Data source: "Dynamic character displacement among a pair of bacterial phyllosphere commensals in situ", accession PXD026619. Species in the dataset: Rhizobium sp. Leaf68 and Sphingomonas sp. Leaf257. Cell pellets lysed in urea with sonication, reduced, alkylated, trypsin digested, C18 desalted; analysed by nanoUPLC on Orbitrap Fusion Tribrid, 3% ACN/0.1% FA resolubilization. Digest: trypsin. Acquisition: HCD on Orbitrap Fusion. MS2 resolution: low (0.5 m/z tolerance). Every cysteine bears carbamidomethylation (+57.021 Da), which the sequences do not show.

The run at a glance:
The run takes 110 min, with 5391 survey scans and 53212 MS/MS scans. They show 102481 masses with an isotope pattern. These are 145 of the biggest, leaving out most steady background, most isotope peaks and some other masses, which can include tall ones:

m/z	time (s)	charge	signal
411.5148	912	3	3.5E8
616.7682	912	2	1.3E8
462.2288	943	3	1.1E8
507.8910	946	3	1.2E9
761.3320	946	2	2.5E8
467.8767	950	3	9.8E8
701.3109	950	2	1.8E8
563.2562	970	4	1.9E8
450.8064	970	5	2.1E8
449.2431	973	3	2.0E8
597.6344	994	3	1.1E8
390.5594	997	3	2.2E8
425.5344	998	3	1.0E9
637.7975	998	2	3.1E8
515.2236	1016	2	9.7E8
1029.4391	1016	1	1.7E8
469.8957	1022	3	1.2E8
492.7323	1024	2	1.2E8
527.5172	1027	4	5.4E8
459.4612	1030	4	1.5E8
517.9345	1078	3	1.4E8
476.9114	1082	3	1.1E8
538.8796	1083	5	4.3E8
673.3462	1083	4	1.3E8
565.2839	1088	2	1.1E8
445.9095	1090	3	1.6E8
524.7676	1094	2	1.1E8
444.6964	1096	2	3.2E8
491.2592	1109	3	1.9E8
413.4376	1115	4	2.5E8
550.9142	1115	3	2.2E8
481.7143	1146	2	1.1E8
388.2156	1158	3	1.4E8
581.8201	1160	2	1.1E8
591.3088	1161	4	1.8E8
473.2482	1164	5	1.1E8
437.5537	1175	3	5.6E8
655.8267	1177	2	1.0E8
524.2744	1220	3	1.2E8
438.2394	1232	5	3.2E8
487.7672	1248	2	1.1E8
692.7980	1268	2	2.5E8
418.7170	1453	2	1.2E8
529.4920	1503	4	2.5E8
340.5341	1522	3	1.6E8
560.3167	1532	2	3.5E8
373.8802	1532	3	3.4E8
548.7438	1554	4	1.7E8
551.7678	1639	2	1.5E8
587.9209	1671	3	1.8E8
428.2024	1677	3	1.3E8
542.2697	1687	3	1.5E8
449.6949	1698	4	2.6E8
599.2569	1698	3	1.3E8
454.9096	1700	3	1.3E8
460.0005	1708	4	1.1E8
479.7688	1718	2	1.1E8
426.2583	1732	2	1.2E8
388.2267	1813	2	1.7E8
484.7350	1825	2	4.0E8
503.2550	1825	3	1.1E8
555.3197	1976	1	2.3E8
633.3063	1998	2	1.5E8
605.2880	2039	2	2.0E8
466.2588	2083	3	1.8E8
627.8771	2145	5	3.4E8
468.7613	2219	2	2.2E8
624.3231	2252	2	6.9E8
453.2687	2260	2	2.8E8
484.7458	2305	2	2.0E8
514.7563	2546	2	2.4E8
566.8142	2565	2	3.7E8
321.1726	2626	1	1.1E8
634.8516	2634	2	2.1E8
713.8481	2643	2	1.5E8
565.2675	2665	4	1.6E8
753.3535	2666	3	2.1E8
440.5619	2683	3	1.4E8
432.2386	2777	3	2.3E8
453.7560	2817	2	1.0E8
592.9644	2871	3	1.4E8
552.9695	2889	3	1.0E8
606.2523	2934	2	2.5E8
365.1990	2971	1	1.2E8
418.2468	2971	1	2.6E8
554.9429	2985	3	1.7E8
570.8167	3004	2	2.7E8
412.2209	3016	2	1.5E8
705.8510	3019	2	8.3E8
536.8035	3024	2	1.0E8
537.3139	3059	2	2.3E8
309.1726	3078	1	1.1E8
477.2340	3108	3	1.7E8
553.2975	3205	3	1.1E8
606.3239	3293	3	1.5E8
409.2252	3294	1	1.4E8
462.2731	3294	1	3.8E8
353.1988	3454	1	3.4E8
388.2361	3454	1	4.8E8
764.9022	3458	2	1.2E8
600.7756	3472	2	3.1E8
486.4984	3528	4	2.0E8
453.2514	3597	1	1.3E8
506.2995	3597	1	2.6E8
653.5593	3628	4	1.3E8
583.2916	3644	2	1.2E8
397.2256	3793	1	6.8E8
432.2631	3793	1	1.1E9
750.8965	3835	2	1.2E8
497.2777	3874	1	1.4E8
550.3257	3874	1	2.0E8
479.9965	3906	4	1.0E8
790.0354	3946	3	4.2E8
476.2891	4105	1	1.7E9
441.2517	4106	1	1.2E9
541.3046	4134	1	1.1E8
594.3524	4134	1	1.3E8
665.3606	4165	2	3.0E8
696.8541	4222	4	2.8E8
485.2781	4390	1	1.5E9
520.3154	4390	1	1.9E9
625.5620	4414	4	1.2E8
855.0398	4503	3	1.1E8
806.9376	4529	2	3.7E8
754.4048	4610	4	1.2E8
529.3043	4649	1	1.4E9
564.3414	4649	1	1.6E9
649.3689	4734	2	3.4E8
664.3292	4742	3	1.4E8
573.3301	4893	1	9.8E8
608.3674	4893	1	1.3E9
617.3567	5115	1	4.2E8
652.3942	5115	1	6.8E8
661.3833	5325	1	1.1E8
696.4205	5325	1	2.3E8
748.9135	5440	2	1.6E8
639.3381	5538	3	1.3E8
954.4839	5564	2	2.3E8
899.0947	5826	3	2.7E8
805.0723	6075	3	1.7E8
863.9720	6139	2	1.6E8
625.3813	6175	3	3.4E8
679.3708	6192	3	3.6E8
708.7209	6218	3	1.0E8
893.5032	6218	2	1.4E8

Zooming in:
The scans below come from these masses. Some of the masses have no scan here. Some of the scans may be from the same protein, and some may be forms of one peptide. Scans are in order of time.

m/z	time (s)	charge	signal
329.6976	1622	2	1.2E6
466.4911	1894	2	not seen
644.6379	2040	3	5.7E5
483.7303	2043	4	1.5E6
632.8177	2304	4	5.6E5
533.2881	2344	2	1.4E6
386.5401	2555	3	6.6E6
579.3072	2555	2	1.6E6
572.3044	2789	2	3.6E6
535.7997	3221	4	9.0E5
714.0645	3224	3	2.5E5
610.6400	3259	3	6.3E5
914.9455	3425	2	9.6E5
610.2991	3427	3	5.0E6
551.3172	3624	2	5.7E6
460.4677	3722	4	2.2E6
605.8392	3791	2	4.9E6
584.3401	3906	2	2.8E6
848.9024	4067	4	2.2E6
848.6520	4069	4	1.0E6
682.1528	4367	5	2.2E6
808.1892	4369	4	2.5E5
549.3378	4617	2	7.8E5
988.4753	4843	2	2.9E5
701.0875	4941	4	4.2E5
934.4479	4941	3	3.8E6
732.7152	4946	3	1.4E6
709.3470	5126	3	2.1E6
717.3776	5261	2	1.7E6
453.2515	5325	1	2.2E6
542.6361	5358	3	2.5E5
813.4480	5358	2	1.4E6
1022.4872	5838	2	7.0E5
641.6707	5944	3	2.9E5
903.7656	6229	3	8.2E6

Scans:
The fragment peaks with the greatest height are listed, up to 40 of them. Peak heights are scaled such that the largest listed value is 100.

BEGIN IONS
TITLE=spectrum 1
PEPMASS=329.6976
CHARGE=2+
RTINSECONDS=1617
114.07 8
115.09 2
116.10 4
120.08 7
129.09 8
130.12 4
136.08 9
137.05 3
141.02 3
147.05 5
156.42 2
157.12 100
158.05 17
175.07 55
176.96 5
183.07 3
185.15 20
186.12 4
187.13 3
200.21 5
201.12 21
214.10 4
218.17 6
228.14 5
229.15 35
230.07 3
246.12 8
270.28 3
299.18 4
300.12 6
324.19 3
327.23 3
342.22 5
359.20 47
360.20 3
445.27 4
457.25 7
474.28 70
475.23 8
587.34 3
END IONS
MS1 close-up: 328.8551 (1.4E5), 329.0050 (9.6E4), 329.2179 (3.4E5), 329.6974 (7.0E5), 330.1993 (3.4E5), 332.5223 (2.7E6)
Best hit: LANAAAK
Estimated probability: 65%
Lower-ranked matches: nothing close
Protein: DNA-directed DNA polymerase (NS258_08870, A0A147J8P0, Sphingomonas sanguinis), if the peptide is right
Assignments:
ion	m/z
y_1	147.05
y_2	218.17
y_5	474.28
b_2	185.15
b_3	299.18
y_1-18	129.09
y_2-18	200.21
y_2-17	201.12
y_5-17	457.25
a_2	157.12
y_5 13C	475.23

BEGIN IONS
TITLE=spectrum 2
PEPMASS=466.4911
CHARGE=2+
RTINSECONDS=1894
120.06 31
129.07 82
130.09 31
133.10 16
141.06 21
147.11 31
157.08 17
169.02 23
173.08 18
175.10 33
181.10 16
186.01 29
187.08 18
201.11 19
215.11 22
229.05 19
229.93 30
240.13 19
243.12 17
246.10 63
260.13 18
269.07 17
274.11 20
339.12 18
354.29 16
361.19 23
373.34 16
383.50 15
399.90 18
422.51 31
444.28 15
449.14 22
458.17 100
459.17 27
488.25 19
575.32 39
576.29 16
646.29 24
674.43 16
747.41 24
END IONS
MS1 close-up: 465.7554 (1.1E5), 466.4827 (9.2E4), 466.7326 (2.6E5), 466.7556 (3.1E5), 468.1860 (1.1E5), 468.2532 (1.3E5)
Best hit: none found

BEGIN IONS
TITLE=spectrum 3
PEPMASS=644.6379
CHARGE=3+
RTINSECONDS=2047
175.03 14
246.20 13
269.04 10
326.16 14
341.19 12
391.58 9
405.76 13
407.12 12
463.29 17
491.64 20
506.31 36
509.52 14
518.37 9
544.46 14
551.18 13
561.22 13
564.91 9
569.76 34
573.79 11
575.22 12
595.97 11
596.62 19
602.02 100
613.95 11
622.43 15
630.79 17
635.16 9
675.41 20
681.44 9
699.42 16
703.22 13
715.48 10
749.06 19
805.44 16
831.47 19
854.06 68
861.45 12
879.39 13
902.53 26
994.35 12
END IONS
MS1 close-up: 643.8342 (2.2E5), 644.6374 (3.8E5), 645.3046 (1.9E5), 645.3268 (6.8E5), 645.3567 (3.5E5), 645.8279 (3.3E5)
Best hit: GAPPLVHHEDGFNADEAR
Estimated probability: 99%
Lower-ranked matches: nothing close
Protein: Glycosyltransferase family 4 protein (N4G62_08280, A0ABU5LQ17, Sphingomonas sanguinis)
Assignments:
ion	m/z
y_1	175.03
y_2	246.20
y_5	561.22
y_6	675.41
y_8	879.39
y_9	994.35
y_11^2+	630.79
y_12^2+	699.42
y_13^2+	749.06
y_15^2+	854.06
y_15^3+	569.76
y_16^2+	902.53
y_16^3+	602.02
y_8-18	861.45
y_14^2+ or y_7-17	805.44

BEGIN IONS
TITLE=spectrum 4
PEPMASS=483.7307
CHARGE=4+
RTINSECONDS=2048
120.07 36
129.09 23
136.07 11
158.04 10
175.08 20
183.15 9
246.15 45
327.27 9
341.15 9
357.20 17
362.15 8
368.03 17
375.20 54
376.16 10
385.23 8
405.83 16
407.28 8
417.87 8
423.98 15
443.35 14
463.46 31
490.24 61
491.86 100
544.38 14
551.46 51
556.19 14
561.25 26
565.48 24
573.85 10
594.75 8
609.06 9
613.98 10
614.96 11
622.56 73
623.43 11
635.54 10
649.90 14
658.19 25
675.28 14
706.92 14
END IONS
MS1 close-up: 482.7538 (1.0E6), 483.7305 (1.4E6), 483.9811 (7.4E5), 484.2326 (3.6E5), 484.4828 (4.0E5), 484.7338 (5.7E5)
Same neutral mass as scan 3, in a different charge state and at about the same time. Shared peaks include that scan's y_1, y_2, y_5 and y_6.
Best hit: GAPPLVHHEDGFNADEAR
Estimated probability: 90%
Lower-ranked matches: nothing close
Protein: Glycosyltransferase family 4 protein (N4G62_08280, A0ABU5LQ17, Sphingomonas sanguinis)
Assignments:
ion	m/z
y_1	175.08
y_2	246.15
y_3	375.20
y_4	490.24
y_5	561.25
y_6	675.28
b_2	129.09
y_1-17	158.04
y_3-18	357.20
F immonium	120.07
y_3 13C	376.16

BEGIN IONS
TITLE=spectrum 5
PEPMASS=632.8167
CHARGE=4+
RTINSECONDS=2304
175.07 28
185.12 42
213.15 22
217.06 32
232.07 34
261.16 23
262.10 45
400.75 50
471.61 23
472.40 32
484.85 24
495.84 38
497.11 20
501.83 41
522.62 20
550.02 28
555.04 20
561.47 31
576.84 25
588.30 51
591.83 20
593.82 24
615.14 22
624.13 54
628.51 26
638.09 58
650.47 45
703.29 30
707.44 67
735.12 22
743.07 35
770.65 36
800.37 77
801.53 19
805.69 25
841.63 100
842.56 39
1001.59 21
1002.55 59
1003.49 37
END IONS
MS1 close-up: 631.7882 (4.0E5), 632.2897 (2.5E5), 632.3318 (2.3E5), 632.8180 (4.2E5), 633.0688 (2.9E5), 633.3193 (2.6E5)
Best hit: VRPFKPQNMSNNAAATPDGGEIGR selected as M+1
Estimated probability: 60%
Lower-ranked matches: VRPFKPQN(+0.98)MSNNAAATPDGGEIGR (confidence 20%); VRPFKPQ(+0.98)NMSNNAAATPDGGEIGR (confidence 5%)
A deamidated peptide is hard to tell from a heavier isotope of the unmodified one.
Protein: Cobyric acid synthase (cobQ, A0ABU5LU58, Sphingomonas sanguinis)
Assignments (top candidate):
ion	m/z
y_1	175.07
y_2	232.07
y_6	588.30
y_7	703.29
y_8	800.37
y_8^2+	400.75
y_13^2+	615.14
b_9^2+	550.02
b_11^2+	650.47
b_13^2+	743.07
b_13^3+	495.84
b_16^3+	576.84
b_12^2+ or b_6-18	707.44
y_8 13C	801.53

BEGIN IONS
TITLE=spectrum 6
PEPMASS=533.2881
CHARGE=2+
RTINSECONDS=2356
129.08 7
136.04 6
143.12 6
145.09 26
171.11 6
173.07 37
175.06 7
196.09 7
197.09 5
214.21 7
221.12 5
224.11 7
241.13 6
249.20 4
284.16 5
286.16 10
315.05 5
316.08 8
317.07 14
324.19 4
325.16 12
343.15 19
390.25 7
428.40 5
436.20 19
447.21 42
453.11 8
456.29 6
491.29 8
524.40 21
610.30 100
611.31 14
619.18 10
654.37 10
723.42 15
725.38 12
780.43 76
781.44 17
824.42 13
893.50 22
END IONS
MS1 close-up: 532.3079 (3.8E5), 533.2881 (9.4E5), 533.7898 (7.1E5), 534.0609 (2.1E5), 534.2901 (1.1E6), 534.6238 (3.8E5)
Best hit: TAIGIYGSAGR
Estimated probability: 99%
Lower-ranked matches: nothing close
Protein: 4-hydroxy-tetrahydrodipicolinate reductase (dapB, A0A7Y7QWF8, Sphingomonas sanguinis)
Assignments:
ion	m/z
y_1	175.06
y_4	390.25
y_5	447.21
y_5^2+	224.11
y_6	610.30
y_7	723.42
y_8	780.43
y_9	893.50
b_2	173.07
b_3	286.16
b_4	343.15
b_5	456.29
b_6	619.18
y_2-18	214.21
b_4-18	325.16
a_2	145.09
parent-18^2+	524.40
Y immonium	136.04
y_6 13C	611.31
y_8 13C	781.44

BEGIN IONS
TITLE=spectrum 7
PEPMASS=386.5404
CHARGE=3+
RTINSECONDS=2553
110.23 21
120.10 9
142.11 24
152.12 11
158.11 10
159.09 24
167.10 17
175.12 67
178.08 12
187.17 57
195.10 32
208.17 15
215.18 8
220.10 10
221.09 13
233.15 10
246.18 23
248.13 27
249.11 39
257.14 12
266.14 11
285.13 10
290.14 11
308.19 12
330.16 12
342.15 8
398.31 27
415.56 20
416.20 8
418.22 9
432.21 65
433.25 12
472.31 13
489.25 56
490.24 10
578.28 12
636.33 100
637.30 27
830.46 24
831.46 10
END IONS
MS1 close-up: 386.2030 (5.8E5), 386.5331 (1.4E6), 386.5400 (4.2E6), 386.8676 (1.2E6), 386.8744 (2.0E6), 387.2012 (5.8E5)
Best hit: LTLGHFAQDR
Estimated probability: 98%
Lower-ranked matches: nothing close
Protein: 4-hydroxy-tetrahydrodipicolinate reductase (dapB, A0A7Y7QWF8, Sphingomonas sanguinis)
Assignments:
ion	m/z
y_1	175.12
y_2	290.14
y_3	418.22
y_4	489.25
y_5	636.33
y_7	830.46
b_2	215.18
y_1-17	158.11
a_2	187.17
y_8^2+ or y_4-17	472.31
H immonium	110.23
F immonium	120.10
y_4 13C	490.24
y_5 13C	637.30
y_7 13C	831.46

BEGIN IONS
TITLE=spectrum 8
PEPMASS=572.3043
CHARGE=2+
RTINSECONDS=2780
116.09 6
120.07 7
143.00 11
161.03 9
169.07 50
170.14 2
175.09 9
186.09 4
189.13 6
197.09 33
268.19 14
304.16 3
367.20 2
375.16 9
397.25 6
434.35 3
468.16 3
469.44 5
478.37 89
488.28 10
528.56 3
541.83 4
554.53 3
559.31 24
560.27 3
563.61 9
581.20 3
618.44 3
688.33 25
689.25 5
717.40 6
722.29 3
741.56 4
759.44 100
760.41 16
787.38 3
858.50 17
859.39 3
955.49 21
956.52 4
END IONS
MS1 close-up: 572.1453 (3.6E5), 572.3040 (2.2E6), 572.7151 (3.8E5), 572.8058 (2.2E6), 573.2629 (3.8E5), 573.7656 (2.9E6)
Best hit: STPVAEALAER
Estimated probability: 99%
Lower-ranked matches: nothing close
Protein: Response regulator (N4G62_01300, A0ABU5LL49, Sphingomonas sanguinis)
Assignments:
ion	m/z
y_1	175.09
y_2	304.16
y_3	375.16
y_4	488.28
y_5	559.31
y_6	688.33
y_7	759.44
y_8	858.50
y_9	955.49
y_9^2+	478.37
b_2	189.13
b_3-18	268.19
b_4-18	367.20
a_2	161.03
parent-18^2+	563.61
y_5 13C	560.27
y_6 13C	689.25
y_7 13C	760.41
y_8 13C	859.39
y_9 13C	956.52

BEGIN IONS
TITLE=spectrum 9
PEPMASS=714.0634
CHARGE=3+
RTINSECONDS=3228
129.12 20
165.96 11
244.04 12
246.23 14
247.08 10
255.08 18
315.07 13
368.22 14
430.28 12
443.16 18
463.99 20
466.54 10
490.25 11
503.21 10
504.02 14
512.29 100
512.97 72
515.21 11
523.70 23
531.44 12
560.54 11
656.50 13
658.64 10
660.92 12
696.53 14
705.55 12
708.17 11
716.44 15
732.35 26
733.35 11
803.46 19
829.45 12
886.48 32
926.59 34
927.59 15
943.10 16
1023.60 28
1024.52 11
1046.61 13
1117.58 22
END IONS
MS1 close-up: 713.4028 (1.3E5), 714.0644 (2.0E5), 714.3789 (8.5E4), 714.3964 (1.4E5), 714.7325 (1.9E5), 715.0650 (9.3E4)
Best hit: GIRYEIAQDAPPLTGKPSVK
Estimated probability: 99%
Lower-ranked matches: nothing close
Protein: Glycosyltransferase family 4 protein (N4G62_08280, A0ABU5LQ17, Sphingomonas sanguinis)
Assignments:
ion	m/z
y_2	246.23
y_4	430.28
y_7	716.44
y_8	829.45
y_9	926.59
y_9^2+	463.99
y_10	1023.60
y_10^2+	512.29
b_4	490.25
b_6	732.35
b_7	803.46
b_8^2+	466.54
b_9	1046.61
b_9^2+	523.70
b_10	1117.58
b_12^2+	656.50
y_1-18	129.12
parent-18^3+	708.17
b_6 13C	733.35
y_9 13C	927.59
y_10 13C	1024.52

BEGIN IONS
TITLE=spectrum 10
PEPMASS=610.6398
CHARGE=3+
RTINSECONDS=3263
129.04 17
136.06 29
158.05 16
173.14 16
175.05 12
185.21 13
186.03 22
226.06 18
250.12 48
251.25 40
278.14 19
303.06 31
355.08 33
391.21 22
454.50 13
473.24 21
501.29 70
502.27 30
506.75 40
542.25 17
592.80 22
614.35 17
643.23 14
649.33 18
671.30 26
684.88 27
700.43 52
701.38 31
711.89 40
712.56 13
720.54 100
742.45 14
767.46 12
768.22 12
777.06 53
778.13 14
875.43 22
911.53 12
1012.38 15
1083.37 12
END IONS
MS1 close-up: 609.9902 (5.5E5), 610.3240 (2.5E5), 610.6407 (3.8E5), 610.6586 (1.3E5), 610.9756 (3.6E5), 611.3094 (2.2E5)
Best hit: NYLAALTAHYGNHQTR
Estimated probability: 99%
Lower-ranked matches: nothing close
Protein: Chromosome partitioning protein ParB (NS258_16525, A0A147J4L3, Sphingomonas sanguinis)
Assignments:
ion	m/z
y_1	175.05
y_6	712.56
y_7	875.43
y_8	1012.38
y_8^2+	506.75
y_9	1083.37
y_9^2+	542.25
y_10^2+	592.80
y_11^2+	649.33
y_12^2+	684.88
y_13^2+	720.54
y_14^2+	777.06
b_2	278.14
b_3	391.21
y_1-17	158.05
a_2	250.12
Y immonium	136.06

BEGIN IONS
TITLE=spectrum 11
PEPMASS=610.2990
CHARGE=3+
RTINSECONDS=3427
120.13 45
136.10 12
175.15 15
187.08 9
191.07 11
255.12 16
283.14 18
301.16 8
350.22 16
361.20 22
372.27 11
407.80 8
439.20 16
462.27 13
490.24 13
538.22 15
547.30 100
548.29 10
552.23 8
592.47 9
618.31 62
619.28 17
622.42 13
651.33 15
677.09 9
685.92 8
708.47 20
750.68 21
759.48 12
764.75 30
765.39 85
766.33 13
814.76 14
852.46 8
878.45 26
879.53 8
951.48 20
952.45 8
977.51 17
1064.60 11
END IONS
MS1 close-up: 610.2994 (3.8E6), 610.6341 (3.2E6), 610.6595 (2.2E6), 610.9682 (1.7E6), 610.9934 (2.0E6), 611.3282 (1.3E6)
Best hit: GGSVIGDHEVIFAGEGER
Estimated probability: 99%
Lower-ranked matches: nothing close
Protein: 4-hydroxy-tetrahydrodipicolinate reductase (dapB, A0A7Y7QWF8, Sphingomonas sanguinis)
Assignments:
ion	m/z
y_1	175.15
y_3	361.20
y_4	490.24
y_5	547.30
y_6	618.31
y_7	765.39
y_8	878.45
y_9	977.51
y_11^2+	622.42
y_13^2+	708.47
y_14^2+	764.75
y_15^2+	814.76
b_4	301.16
b_9	852.46
b_10	951.48
b_11	1064.60
b_4-18	283.14
F immonium	120.13
y_5 13C	548.29
y_6 13C	619.28
y_7 13C	766.33
y_8 13C	879.53
b_10 13C	952.45

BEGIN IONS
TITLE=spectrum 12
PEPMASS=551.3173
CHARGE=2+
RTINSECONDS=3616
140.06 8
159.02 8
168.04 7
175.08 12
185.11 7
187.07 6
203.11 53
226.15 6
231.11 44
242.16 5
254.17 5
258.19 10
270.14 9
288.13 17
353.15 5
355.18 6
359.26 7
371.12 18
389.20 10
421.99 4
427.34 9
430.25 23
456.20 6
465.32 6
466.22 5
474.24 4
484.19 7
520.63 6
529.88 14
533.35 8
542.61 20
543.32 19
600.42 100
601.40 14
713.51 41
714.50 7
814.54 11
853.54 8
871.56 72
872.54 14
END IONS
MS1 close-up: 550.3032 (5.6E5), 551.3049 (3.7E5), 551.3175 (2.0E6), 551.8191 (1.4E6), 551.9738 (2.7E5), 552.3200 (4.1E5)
Best hit: TEGTIGLAALR
Estimated probability: 99%
Lower-ranked matches: nothing close
Protein: 4-hydroxy-tetrahydrodipicolinate reductase (dapB, A0A7Y7QWF8, Sphingomonas sanguinis)
Assignments:
ion	m/z
y_1	175.08
y_3	359.26
y_4	430.25
y_5	543.32
y_6	600.42
y_7	713.51
y_8	814.54
y_9	871.56
b_2	231.11
b_4	389.20
y_9-18	853.54
y_9-18^2+	427.34
b_3-18	270.14
b_4-18	371.12
b_5-18	484.19
a_2	203.11
a_5	474.24
b_3 or y_2	288.13
parent-18^2+	542.61
y_6 13C	601.40
y_7 13C	714.50
y_9 13C	872.54

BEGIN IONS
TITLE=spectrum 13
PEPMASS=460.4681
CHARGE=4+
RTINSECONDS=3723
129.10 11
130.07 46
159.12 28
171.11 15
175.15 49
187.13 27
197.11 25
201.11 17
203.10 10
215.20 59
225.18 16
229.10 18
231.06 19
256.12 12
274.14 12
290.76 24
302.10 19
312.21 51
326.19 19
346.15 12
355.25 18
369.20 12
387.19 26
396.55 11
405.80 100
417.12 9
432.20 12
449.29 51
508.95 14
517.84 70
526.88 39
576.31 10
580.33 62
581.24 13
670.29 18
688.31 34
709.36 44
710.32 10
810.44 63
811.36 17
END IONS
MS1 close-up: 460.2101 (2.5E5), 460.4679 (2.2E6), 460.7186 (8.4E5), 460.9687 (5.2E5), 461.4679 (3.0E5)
Best hit: LGSDWDIEITEMHHR
Estimated probability: 99%
Lower-ranked matches: nothing close
Protein: 4-hydroxy-tetrahydrodipicolinate reductase (dapB, A0A7Y7QWF8, Sphingomonas sanguinis)
Assignments:
ion	m/z
y_1	175.15
y_2	312.21
y_3	449.29
y_3^2+	225.18
y_4	580.33
y_4^2+	290.76
y_5	709.36
y_6	810.44
y_6^2+	405.80
y_8^2+	526.88
y_14^3+	576.31
b_2	171.11
y_3-17	432.20
y_5^2+ or b_4-18	355.25
W immonium	159.12
y_4 13C	581.24
y_5 13C	710.32
y_6 13C	811.36

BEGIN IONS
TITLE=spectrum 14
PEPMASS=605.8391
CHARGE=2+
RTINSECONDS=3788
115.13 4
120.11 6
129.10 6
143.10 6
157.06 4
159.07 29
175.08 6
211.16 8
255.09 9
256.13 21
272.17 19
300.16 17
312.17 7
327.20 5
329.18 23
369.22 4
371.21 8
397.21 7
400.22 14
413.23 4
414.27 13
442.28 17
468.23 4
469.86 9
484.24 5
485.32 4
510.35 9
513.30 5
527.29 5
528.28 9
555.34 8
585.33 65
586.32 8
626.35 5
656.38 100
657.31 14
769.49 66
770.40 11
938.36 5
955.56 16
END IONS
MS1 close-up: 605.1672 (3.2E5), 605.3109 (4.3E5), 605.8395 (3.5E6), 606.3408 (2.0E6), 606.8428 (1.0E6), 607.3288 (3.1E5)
Best hit: AALWLAGQAPGR
Estimated probability: 99%
Lower-ranked matches: nothing close
Protein: 4-hydroxy-tetrahydrodipicolinate reductase (dapB, A0A7Y7QWF8, Sphingomonas sanguinis)
Assignments:
ion	m/z
y_1	175.08
y_3	329.18
y_4	400.22
y_5	528.28
y_6	585.33
y_7	656.38
y_8	769.49
y_9	955.56
b_2	143.10
b_3	256.13
b_4	442.28
b_5	555.34
b_6	626.35
y_1-18	157.06
y_3-17	312.17
y_5-18	510.35
a_2	115.13
a_4	414.27
a_5	527.29
W immonium	159.07
y_6 13C	586.32
y_7 13C	657.31
y_8 13C	770.40

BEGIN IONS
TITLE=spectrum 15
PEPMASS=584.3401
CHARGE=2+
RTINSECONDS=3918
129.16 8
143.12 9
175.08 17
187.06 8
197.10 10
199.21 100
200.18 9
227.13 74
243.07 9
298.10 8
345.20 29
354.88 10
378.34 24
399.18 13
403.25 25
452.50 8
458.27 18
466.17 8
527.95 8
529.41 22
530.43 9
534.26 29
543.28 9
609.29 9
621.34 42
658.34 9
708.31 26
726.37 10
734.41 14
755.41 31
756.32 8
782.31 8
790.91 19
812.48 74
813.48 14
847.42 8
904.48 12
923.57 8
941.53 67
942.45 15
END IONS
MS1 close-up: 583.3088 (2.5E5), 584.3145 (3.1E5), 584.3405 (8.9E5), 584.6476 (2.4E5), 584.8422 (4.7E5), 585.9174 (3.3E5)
Best hit: LLADVLAEARP
Estimated probability: 65%
Lower-ranked matches: nothing close
Protein: LysR family hydrogen peroxide-inducible transcriptional activator (HNP52_003866, A0A7W7NUF9, Sphingomonas kyeonggiensis), if the peptide is right
Assignments:
ion	m/z
y_5	543.28
y_7	755.41
y_7^2+	378.34
y_9	941.53
y_10^2+	527.95
b_2	227.13
b_3	298.10
y_9-18	923.57
a_2	199.21
y_7 13C	756.32
y_9 13C	942.45

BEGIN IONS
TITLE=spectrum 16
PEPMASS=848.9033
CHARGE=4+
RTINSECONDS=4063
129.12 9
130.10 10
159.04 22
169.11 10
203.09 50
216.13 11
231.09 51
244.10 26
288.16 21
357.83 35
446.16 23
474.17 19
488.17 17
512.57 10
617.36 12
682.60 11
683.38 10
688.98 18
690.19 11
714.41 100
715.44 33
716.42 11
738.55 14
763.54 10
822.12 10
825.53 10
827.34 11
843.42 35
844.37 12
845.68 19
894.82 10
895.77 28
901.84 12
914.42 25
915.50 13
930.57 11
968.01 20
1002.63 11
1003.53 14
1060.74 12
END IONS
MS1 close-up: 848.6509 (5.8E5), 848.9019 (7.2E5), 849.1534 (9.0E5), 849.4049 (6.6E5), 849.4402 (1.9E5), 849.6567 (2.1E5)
Best hit: TEGWSEPVESVAADGHHYIVANQAEPENGGIK selected as M+1
Estimated probability: 85%
Lower-ranked matches: nothing close
Protein: Glycoside hydrolase family 68 protein (N4G62_05485, A0ABU5LNH1, Sphingomonas sanguinis)
Assignments:
ion	m/z
y_5	488.17
y_6	617.36
y_7	714.41
y_7^2+	357.83
y_8	843.42
y_9	914.42
y_20^2+	1060.74
b_2	231.09
b_3	288.16
b_4	474.17
b_16^2+	827.34
y_1-18	129.12
y_1-17	130.10
a_2	203.09
a_4	446.16
W immonium	159.04
y_7 13C	715.44
y_8 13C	844.37
y_9 13C	915.50

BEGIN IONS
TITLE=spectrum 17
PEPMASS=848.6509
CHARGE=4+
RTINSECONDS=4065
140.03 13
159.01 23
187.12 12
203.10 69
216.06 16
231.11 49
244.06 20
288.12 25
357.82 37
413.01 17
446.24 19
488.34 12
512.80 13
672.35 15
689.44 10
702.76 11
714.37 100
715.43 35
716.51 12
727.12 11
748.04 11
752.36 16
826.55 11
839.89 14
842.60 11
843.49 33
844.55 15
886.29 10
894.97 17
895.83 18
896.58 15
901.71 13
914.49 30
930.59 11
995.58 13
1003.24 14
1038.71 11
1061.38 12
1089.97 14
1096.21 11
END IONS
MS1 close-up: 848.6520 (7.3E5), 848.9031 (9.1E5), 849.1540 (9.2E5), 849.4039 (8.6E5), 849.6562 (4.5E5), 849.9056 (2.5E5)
Best hit: TEGWSEPVESVAADGHHYIVANQAEPENGGIK
Estimated probability: 90%
Lower-ranked matches: nothing close
Protein: Glycoside hydrolase family 68 protein (N4G62_05485, A0ABU5LNH1, Sphingomonas sanguinis)
Assignments:
ion	m/z
y_5	488.34
y_7	714.37
y_7^2+	357.82
y_8	843.49
y_9	914.49
y_21^2+	1096.21
y_26^3+	901.71
b_2	231.11
b_3	288.12
b_19^3+	689.44
a_2	203.10
a_4	446.24
b_6-18 or b_13^2+	672.35
b_8 or b_17-18^2+	886.29
W immonium	159.01
y_7 13C	715.43
y_8 13C	844.55

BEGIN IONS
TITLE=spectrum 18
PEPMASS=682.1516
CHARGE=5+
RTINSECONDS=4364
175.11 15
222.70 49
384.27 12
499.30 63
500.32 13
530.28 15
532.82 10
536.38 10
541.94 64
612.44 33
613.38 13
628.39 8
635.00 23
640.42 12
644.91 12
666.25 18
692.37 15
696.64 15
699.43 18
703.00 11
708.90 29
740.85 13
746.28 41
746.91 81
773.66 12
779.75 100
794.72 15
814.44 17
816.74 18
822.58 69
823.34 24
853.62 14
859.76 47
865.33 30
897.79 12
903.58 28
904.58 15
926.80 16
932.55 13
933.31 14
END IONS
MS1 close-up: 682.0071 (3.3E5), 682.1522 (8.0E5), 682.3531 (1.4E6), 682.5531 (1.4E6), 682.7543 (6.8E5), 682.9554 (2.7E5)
Best hit: unknown

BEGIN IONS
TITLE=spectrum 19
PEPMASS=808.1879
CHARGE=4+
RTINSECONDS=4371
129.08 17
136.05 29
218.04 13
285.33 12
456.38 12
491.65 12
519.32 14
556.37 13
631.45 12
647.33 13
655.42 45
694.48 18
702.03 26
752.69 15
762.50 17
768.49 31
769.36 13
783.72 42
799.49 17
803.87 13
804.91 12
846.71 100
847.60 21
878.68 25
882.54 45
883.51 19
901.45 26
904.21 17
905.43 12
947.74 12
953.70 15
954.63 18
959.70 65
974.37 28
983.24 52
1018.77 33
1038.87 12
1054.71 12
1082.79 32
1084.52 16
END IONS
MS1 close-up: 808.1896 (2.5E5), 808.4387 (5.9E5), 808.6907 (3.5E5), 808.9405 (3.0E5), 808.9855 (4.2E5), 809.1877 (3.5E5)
Best hit: GRGVSVVLNPSGAAGTNPALVREPGAN(+0.98)GLALDAK
Estimated probability: 50%
Lower-ranked matches: GRGVSVVLNPSGAAGTN(+0.98)PALVREPGANGLALDAK (confidence 10%)
These differ only in where the modification sits.
Protein: SMP-30/gluconolactonase/LRE family protein (N4G62_07450, A0ABU5LQ65, Sphingomonas sanguinis), if the peptide is right
Assignments (top candidate):
ion	m/z
y_2	218.04
y_17^2+	846.71
y_18^2+	904.21
y_19^2+	954.63
y_20^2+	983.24
y_21^2+	1018.77
y_23^2+	1082.79
y_25^3+	783.72
b_3^2+	136.05
b_6	556.37
b_7	655.42
b_8	768.49
b_9	882.54
b_21^2+	959.70
y_1-18	129.08
parent-18^4+	803.87
b_9 13C	883.51

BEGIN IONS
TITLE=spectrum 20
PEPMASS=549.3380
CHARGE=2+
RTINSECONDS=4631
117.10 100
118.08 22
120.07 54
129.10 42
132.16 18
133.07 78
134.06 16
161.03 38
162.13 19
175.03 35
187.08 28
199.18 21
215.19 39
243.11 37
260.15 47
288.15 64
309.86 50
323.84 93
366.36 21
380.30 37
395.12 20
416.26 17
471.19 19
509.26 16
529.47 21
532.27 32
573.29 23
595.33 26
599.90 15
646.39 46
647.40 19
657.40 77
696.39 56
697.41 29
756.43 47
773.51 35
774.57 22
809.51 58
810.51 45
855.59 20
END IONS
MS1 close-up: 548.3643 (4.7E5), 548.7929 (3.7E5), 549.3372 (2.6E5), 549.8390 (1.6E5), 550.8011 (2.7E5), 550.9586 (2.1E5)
Best hit: EIVVGALAGLR
Estimated probability: 99%
Lower-ranked matches: nothing close
Protein: Glycosyltransferase family 4 protein (N4G62_08280, A0ABU5LQ17, Sphingomonas sanguinis)
Assignments:
ion	m/z
y_1	175.03
y_2	288.15
y_4	416.26
y_5	529.47
y_7	657.40
y_8	756.43
y_9	855.59
b_2	243.11
a_2	215.19

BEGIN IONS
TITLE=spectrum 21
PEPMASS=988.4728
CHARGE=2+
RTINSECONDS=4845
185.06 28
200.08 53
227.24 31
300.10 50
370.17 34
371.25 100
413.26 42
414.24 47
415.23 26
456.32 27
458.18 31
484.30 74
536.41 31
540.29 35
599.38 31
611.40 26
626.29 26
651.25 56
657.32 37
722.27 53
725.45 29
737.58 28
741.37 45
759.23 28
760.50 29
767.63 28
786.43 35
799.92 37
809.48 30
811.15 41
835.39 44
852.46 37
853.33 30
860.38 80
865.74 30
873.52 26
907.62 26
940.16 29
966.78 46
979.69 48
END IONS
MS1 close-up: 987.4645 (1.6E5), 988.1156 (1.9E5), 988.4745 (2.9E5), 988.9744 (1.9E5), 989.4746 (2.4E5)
Best hit: AIADLIEGEGATLAGGCDSR
Estimated probability: 90%
Lower-ranked matches: nothing close
Protein: 4-hydroxy-tetrahydrodipicolinate reductase (dapB, A0A7Y7QWF8, Sphingomonas sanguinis)
Assignments:
ion	m/z
y_6	651.25
y_7	722.27
y_8	835.39
b_2	185.06
b_4	371.25
b_5	484.30
a_5	456.32
parent-18^2+	979.69

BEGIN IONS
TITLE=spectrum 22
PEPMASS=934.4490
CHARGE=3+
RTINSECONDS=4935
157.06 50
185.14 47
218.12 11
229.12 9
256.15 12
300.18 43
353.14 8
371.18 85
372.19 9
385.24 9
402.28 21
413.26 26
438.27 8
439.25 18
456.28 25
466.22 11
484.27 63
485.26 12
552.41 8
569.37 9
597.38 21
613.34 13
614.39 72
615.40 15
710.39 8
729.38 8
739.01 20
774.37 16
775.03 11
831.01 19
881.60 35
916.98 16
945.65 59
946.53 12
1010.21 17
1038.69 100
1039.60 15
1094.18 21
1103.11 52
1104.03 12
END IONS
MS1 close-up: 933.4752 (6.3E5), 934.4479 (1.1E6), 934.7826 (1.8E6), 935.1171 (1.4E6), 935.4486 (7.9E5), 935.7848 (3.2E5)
Relative to scan 21, this peptide measures about 825.39 Da heavier. Recurring here: that scan's b_2, b_4 and b_5.
Best hit: AIADLIEGEGATLAGGCDSRDDPDALAK
Estimated probability: 99%
Lower-ranked matches: nothing close
Protein: 4-hydroxy-tetrahydrodipicolinate reductase (dapB, A0A7Y7QWF8, Sphingomonas sanguinis)
Assignments:
ion	m/z
y_2	218.12
y_4	402.28
y_6	614.39
y_7	729.38
y_13^2+	710.39
y_14^2+	739.01
y_15^2+	774.37
y_16^2+	831.01
y_17^2+	881.60
y_18^2+	916.98
y_19^2+	945.65
y_20^2+	1010.21
y_21^2+	1038.69
y_22^2+	1103.11
b_2	185.14
b_3	256.15
b_4	371.18
b_5	484.27
b_6	597.38
y_4-17	385.24
b_4-18	353.14
b_5-18	466.22
a_2	157.06
a_5	456.28
a_6	569.37
b_4 13C	372.19
b_5 13C	485.26
y_6 13C	615.40

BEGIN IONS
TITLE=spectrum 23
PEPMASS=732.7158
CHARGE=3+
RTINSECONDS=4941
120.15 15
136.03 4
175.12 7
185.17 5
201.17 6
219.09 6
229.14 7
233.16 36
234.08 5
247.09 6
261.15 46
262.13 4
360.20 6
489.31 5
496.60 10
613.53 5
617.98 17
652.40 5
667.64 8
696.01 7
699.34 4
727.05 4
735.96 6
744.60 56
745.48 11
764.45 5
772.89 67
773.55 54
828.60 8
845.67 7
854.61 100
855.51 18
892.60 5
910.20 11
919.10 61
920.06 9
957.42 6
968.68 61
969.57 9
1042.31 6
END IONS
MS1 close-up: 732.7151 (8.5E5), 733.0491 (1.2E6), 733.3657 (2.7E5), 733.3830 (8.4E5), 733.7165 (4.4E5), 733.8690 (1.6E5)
Best hit: LFVEYGPGVGTFCRPVLER
Estimated probability: 99%
Lower-ranked matches: nothing close
Protein: Methyltransferase domain-containing protein (N4G62_10210, A0ABU5LR72, Sphingomonas sanguinis)
Assignments:
ion	m/z
y_1	175.12
y_5	613.53
y_10^2+	617.98
y_11^2+	667.64
y_12^2+	696.01
y_13^2+	744.60
y_13^3+	496.60
y_14^2+	772.89
y_15^2+	854.61
y_16^2+	919.10
y_17^2+	968.68
y_18^2+	1042.31
b_2	261.15
b_3	360.20
b_4	489.31
b_5	652.40
y_16-18^2+	910.20
a_2	233.16
parent-18^3+	727.05
F immonium	120.15
Y immonium	136.03

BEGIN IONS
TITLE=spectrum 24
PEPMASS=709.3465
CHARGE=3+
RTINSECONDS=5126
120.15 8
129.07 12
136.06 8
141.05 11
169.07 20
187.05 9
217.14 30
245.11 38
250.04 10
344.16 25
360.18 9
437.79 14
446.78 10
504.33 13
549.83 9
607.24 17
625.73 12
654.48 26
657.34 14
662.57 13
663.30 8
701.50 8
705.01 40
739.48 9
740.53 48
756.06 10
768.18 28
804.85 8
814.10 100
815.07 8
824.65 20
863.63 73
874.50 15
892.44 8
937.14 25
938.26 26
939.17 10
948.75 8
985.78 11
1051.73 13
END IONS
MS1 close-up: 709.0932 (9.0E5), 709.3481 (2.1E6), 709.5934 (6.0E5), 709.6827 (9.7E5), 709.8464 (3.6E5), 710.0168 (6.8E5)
Best hit: GVPFVFATGGADDAVDERFR
Estimated probability: 99%
Lower-ranked matches: nothing close
Protein: Response regulator (N4G62_01300, A0ABU5LL49, Sphingomonas sanguinis)
Assignments:
ion	m/z
y_4	607.24
y_7	892.44
y_7^2+	446.78
y_8^2+	504.33
y_11^2+	625.73
y_12^2+	654.48
y_13^2+	705.01
y_14^2+	740.53
y_15^2+	814.10
y_16^2+	863.63
y_17^2+	937.14
y_18^2+	985.78
y_18^3+	657.34
y_7-18	874.50
y_15-18^2+	804.85
a_2	129.07
F immonium	120.15

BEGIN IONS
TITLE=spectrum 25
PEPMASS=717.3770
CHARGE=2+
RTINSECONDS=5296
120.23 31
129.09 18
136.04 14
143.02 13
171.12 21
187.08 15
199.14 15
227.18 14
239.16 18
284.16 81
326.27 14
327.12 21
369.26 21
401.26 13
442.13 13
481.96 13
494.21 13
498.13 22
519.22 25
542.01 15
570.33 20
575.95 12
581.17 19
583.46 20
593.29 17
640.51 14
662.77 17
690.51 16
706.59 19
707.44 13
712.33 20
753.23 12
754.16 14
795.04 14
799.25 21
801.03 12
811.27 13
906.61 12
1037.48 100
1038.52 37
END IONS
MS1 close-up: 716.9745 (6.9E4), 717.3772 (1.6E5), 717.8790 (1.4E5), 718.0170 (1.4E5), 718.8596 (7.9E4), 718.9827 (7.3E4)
Best hit: IGLLPEVVDCYR
Estimated probability: 95%
Lower-ranked matches: nothing close
Protein: Cobyric acid synthase (cobQ, A0ABU5LU58, Sphingomonas sanguinis)
Assignments:
ion	m/z
y_3	498.13
y_5	712.33
y_6	811.27
y_8	1037.48
y_8^2+	519.22
y_9^2+	575.95
b_2	171.12
b_3	284.16
b_5	494.21
a_2	143.02
a_4	369.26
Y immonium	136.04
y_8 13C	1038.52

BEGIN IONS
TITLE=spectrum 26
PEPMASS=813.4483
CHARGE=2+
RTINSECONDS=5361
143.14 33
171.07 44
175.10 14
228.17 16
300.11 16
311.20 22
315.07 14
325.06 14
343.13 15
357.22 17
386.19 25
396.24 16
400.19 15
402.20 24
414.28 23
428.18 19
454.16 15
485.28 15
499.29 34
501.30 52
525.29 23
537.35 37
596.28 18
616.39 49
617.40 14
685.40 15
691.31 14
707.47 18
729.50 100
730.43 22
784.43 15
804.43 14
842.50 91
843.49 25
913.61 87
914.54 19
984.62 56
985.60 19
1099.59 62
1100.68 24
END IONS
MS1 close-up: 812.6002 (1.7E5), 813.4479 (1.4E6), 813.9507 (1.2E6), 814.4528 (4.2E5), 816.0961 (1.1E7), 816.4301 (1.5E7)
Best hit: VAEGGIDAAILDVNLR
Estimated probability: 99%
Lower-ranked matches: nothing close
Protein: Response regulator (N4G62_01300, A0ABU5LL49, Sphingomonas sanguinis)
Assignments:
ion	m/z
y_1	175.10
y_3	402.20
y_4	501.30
y_5	616.39
y_6	729.50
y_7	842.50
y_8	913.61
y_9	984.62
y_10	1099.59
b_2	171.07
b_3	300.11
b_4	357.22
b_5	414.28
b_9	784.43
b_5-18	396.24
a_2	143.14
a_5	386.19
a_6	499.29
a_8	685.40
parent-18^2+	804.43
y_5 13C	617.40
y_6 13C	730.43
y_7 13C	843.49
y_8 13C	914.54
y_9 13C	985.60
y_10 13C	1100.68

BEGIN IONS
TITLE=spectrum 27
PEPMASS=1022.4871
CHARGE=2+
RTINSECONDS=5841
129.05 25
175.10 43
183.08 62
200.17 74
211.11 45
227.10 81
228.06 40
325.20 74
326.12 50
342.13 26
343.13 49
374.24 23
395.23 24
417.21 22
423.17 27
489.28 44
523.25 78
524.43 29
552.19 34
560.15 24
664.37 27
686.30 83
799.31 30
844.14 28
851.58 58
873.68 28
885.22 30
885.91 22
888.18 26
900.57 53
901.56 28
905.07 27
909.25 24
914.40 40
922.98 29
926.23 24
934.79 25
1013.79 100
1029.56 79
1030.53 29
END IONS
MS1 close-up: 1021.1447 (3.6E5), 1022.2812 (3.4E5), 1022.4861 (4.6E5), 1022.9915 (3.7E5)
Best hit: QVDPEFDAIETLYGAGYR
Estimated probability: 99%
Lower-ranked matches: nothing close
Protein: Transcriptional regulator (NS258_09755, A0A147J8D0, Sphingomonas sanguinis)
Assignments:
ion	m/z
y_1	175.10
y_3	395.23
y_5	523.25
y_6	686.30
y_7	799.31
y_8	900.57
y_9	1029.56
y_15^2+	851.58
y_16^2+	909.25
b_3	343.13
b_2-17	211.11
b_3-18	325.20
b_4-17	423.17
b_5-17	552.19
b_8-17	885.22
a_2	200.17
parent-18^2+	1013.79
y_5 13C	524.43
y_8 13C	901.56
y_9 13C	1030.53

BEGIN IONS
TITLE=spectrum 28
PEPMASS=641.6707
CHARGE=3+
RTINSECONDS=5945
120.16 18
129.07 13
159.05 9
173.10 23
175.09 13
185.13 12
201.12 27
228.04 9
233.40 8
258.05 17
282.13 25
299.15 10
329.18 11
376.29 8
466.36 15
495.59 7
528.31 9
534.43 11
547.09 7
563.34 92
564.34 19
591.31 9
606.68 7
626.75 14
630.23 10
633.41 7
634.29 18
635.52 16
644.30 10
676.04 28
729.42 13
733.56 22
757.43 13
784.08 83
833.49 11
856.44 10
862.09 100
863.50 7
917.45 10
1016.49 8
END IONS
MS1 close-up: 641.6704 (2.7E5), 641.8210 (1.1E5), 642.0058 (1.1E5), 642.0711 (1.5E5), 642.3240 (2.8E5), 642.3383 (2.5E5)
Best hit: SASAMLSPMLADLAPPPPR selected as M+1
Estimated probability: 90%
Lower-ranked matches: nothing close
Protein: Trehalose 6-phosphate phosphatase (otsB, A0A7Y7QT91, Sphingomonas sanguinis)
Assignments:
ion	m/z
y_1	175.09
y_3^2+	185.13
y_4	466.36
y_5	563.34
y_5^2+	282.13
y_6	634.29
y_8	862.09
b_2	159.05
b_10^2+	495.59
b_3-18	228.04
b_4-18	299.15
b_7-18	630.23
y_5 13C	564.34

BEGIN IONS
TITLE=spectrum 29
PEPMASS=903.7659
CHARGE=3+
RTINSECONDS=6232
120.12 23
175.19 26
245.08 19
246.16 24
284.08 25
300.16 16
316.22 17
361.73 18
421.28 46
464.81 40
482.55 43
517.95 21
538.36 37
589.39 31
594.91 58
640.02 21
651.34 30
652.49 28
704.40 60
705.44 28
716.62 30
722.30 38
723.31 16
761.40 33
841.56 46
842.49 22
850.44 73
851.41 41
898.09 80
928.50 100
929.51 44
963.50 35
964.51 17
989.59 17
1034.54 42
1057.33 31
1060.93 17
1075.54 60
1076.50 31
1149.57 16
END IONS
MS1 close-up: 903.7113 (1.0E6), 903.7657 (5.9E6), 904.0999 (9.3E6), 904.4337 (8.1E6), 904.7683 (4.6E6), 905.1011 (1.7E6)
Best hit: unknown

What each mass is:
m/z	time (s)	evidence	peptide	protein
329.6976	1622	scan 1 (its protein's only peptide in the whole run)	LANAAAK (uncertain)	DNA-directed DNA polymerase (A0A147J8P0), if the peptide is right (rests on one peptide)
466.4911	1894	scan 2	unknown	-
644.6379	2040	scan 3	GAPPLVHHEDGFNADEAR	Glycosyltransferase family 4 protein (A0ABU5LQ17)
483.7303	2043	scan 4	GAPPLVHHEDGFNADEAR	Glycosyltransferase family 4 protein (A0ABU5LQ17)
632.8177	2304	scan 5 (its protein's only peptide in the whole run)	VRPFKPQNMSNNAAATPDGGEIGR selected as M+1 (uncertain)	cobQ (rests on one peptide)
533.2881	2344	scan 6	TAIGIYGSAGR	dapB
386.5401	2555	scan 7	LTLGHFAQDR	dapB
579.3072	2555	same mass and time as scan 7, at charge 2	LTLGHFAQDR	dapB
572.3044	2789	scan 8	STPVAEALAER	Response regulator (A0ABU5LL49)
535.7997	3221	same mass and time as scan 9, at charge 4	GIRYEIAQDAPPLTGKPSVK	Glycosyltransferase family 4 protein (A0ABU5LQ17)
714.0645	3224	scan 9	GIRYEIAQDAPPLTGKPSVK	Glycosyltransferase family 4 protein (A0ABU5LQ17)
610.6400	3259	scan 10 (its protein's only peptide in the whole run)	NYLAALTAHYGNHQTR	Chromosome partitioning protein ParB (A0A147J4L3) (rests on one peptide)
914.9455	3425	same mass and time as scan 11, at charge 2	GGSVIGDHEVIFAGEGER	dapB
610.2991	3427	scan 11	GGSVIGDHEVIFAGEGER	dapB
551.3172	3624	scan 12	TEGTIGLAALR	dapB
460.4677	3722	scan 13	LGSDWDIEITEMHHR	dapB
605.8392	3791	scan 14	AALWLAGQAPGR	dapB
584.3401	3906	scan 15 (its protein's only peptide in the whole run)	LLADVLAEARP (uncertain)	LysR family hydrogen peroxide-inducible transcriptional activator (A0A7W7NUF9), if the peptide is right (rests on one peptide)
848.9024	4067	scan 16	TEGWSEPVESVAADGHHYIVANQAEPENGGIK selected as M+1	Glycoside hydrolase family 68 protein (A0ABU5LNH1)
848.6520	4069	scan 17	TEGWSEPVESVAADGHHYIVANQAEPENGGIK	Glycoside hydrolase family 68 protein (A0ABU5LNH1)
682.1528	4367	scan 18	unknown	-
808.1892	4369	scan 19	GRGVSVVLNPSGAAGTNPALVREPGAN(+0.98)GLALDAK (uncertain)	SMP-30/gluconolactonase/LRE family protein (A0ABU5LQ65), if the peptide is right
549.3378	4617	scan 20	EIVVGALAGLR	Glycosyltransferase family 4 protein (A0ABU5LQ17)
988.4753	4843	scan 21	AIADLIEGEGATLAGGCDSR	dapB
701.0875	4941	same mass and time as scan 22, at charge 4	AIADLIEGEGATLAGGCDSRDDPDALAK	dapB
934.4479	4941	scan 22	AIADLIEGEGATLAGGCDSRDDPDALAK	dapB
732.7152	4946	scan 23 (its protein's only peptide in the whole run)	LFVEYGPGVGTFCRPVLER	Methyltransferase domain-containing protein (A0ABU5LR72) (rests on one peptide)
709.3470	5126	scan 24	GVPFVFATGGADDAVDERFR	Response regulator (A0ABU5LL49)
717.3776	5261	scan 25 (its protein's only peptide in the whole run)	IGLLPEVVDCYR	cobQ (rests on one peptide)
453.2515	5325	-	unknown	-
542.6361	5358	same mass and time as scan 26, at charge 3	VAEGGIDAAILDVNLR	Response regulator (A0ABU5LL49)
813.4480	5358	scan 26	VAEGGIDAAILDVNLR	Response regulator (A0ABU5LL49)
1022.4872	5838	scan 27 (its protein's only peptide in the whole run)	QVDPEFDAIETLYGAGYR	Transcriptional regulator (A0A147J8D0) (rests on one peptide)
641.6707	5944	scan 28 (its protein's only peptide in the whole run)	SASAMLSPMLADLAPPPPR selected as M+1	otsB (rests on one peptide)
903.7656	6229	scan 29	unknown	-

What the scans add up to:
- Scans 3, 4, 9 and 20: 3 peptides of Glycosyltransferase family 4 protein (N4G62_08280, A0ABU5LQ17, Sphingomonas sanguinis). These scans cover residues 55-74, 109-126 and 198-208 of its 378 residues.
- Scans 5 and 25: 2 peptides of Cobyric acid synthase (cobQ, A0ABU5LU58, Sphingomonas sanguinis). These scans cover residues 33-56 and 108-119 of its 484 residues.
- Scans 6, 7, 11, 12, 13, 14, 21 and 22: 8 peptides of 4-hydroxy-tetrahydrodipicolinate reductase (dapB, A0A7Y7QWF8, Sphingomonas sanguinis). These scans cover residues 2-12, 16-43, 119-133, 174-212 and 222-233 of its 242 residues.
- Scans 8, 24 and 26: 3 peptides of Response regulator (N4G62_01300, A0ABU5LL49, Sphingomonas sanguinis). These scans cover residues 45-60 and 65-95 of its 116 residues.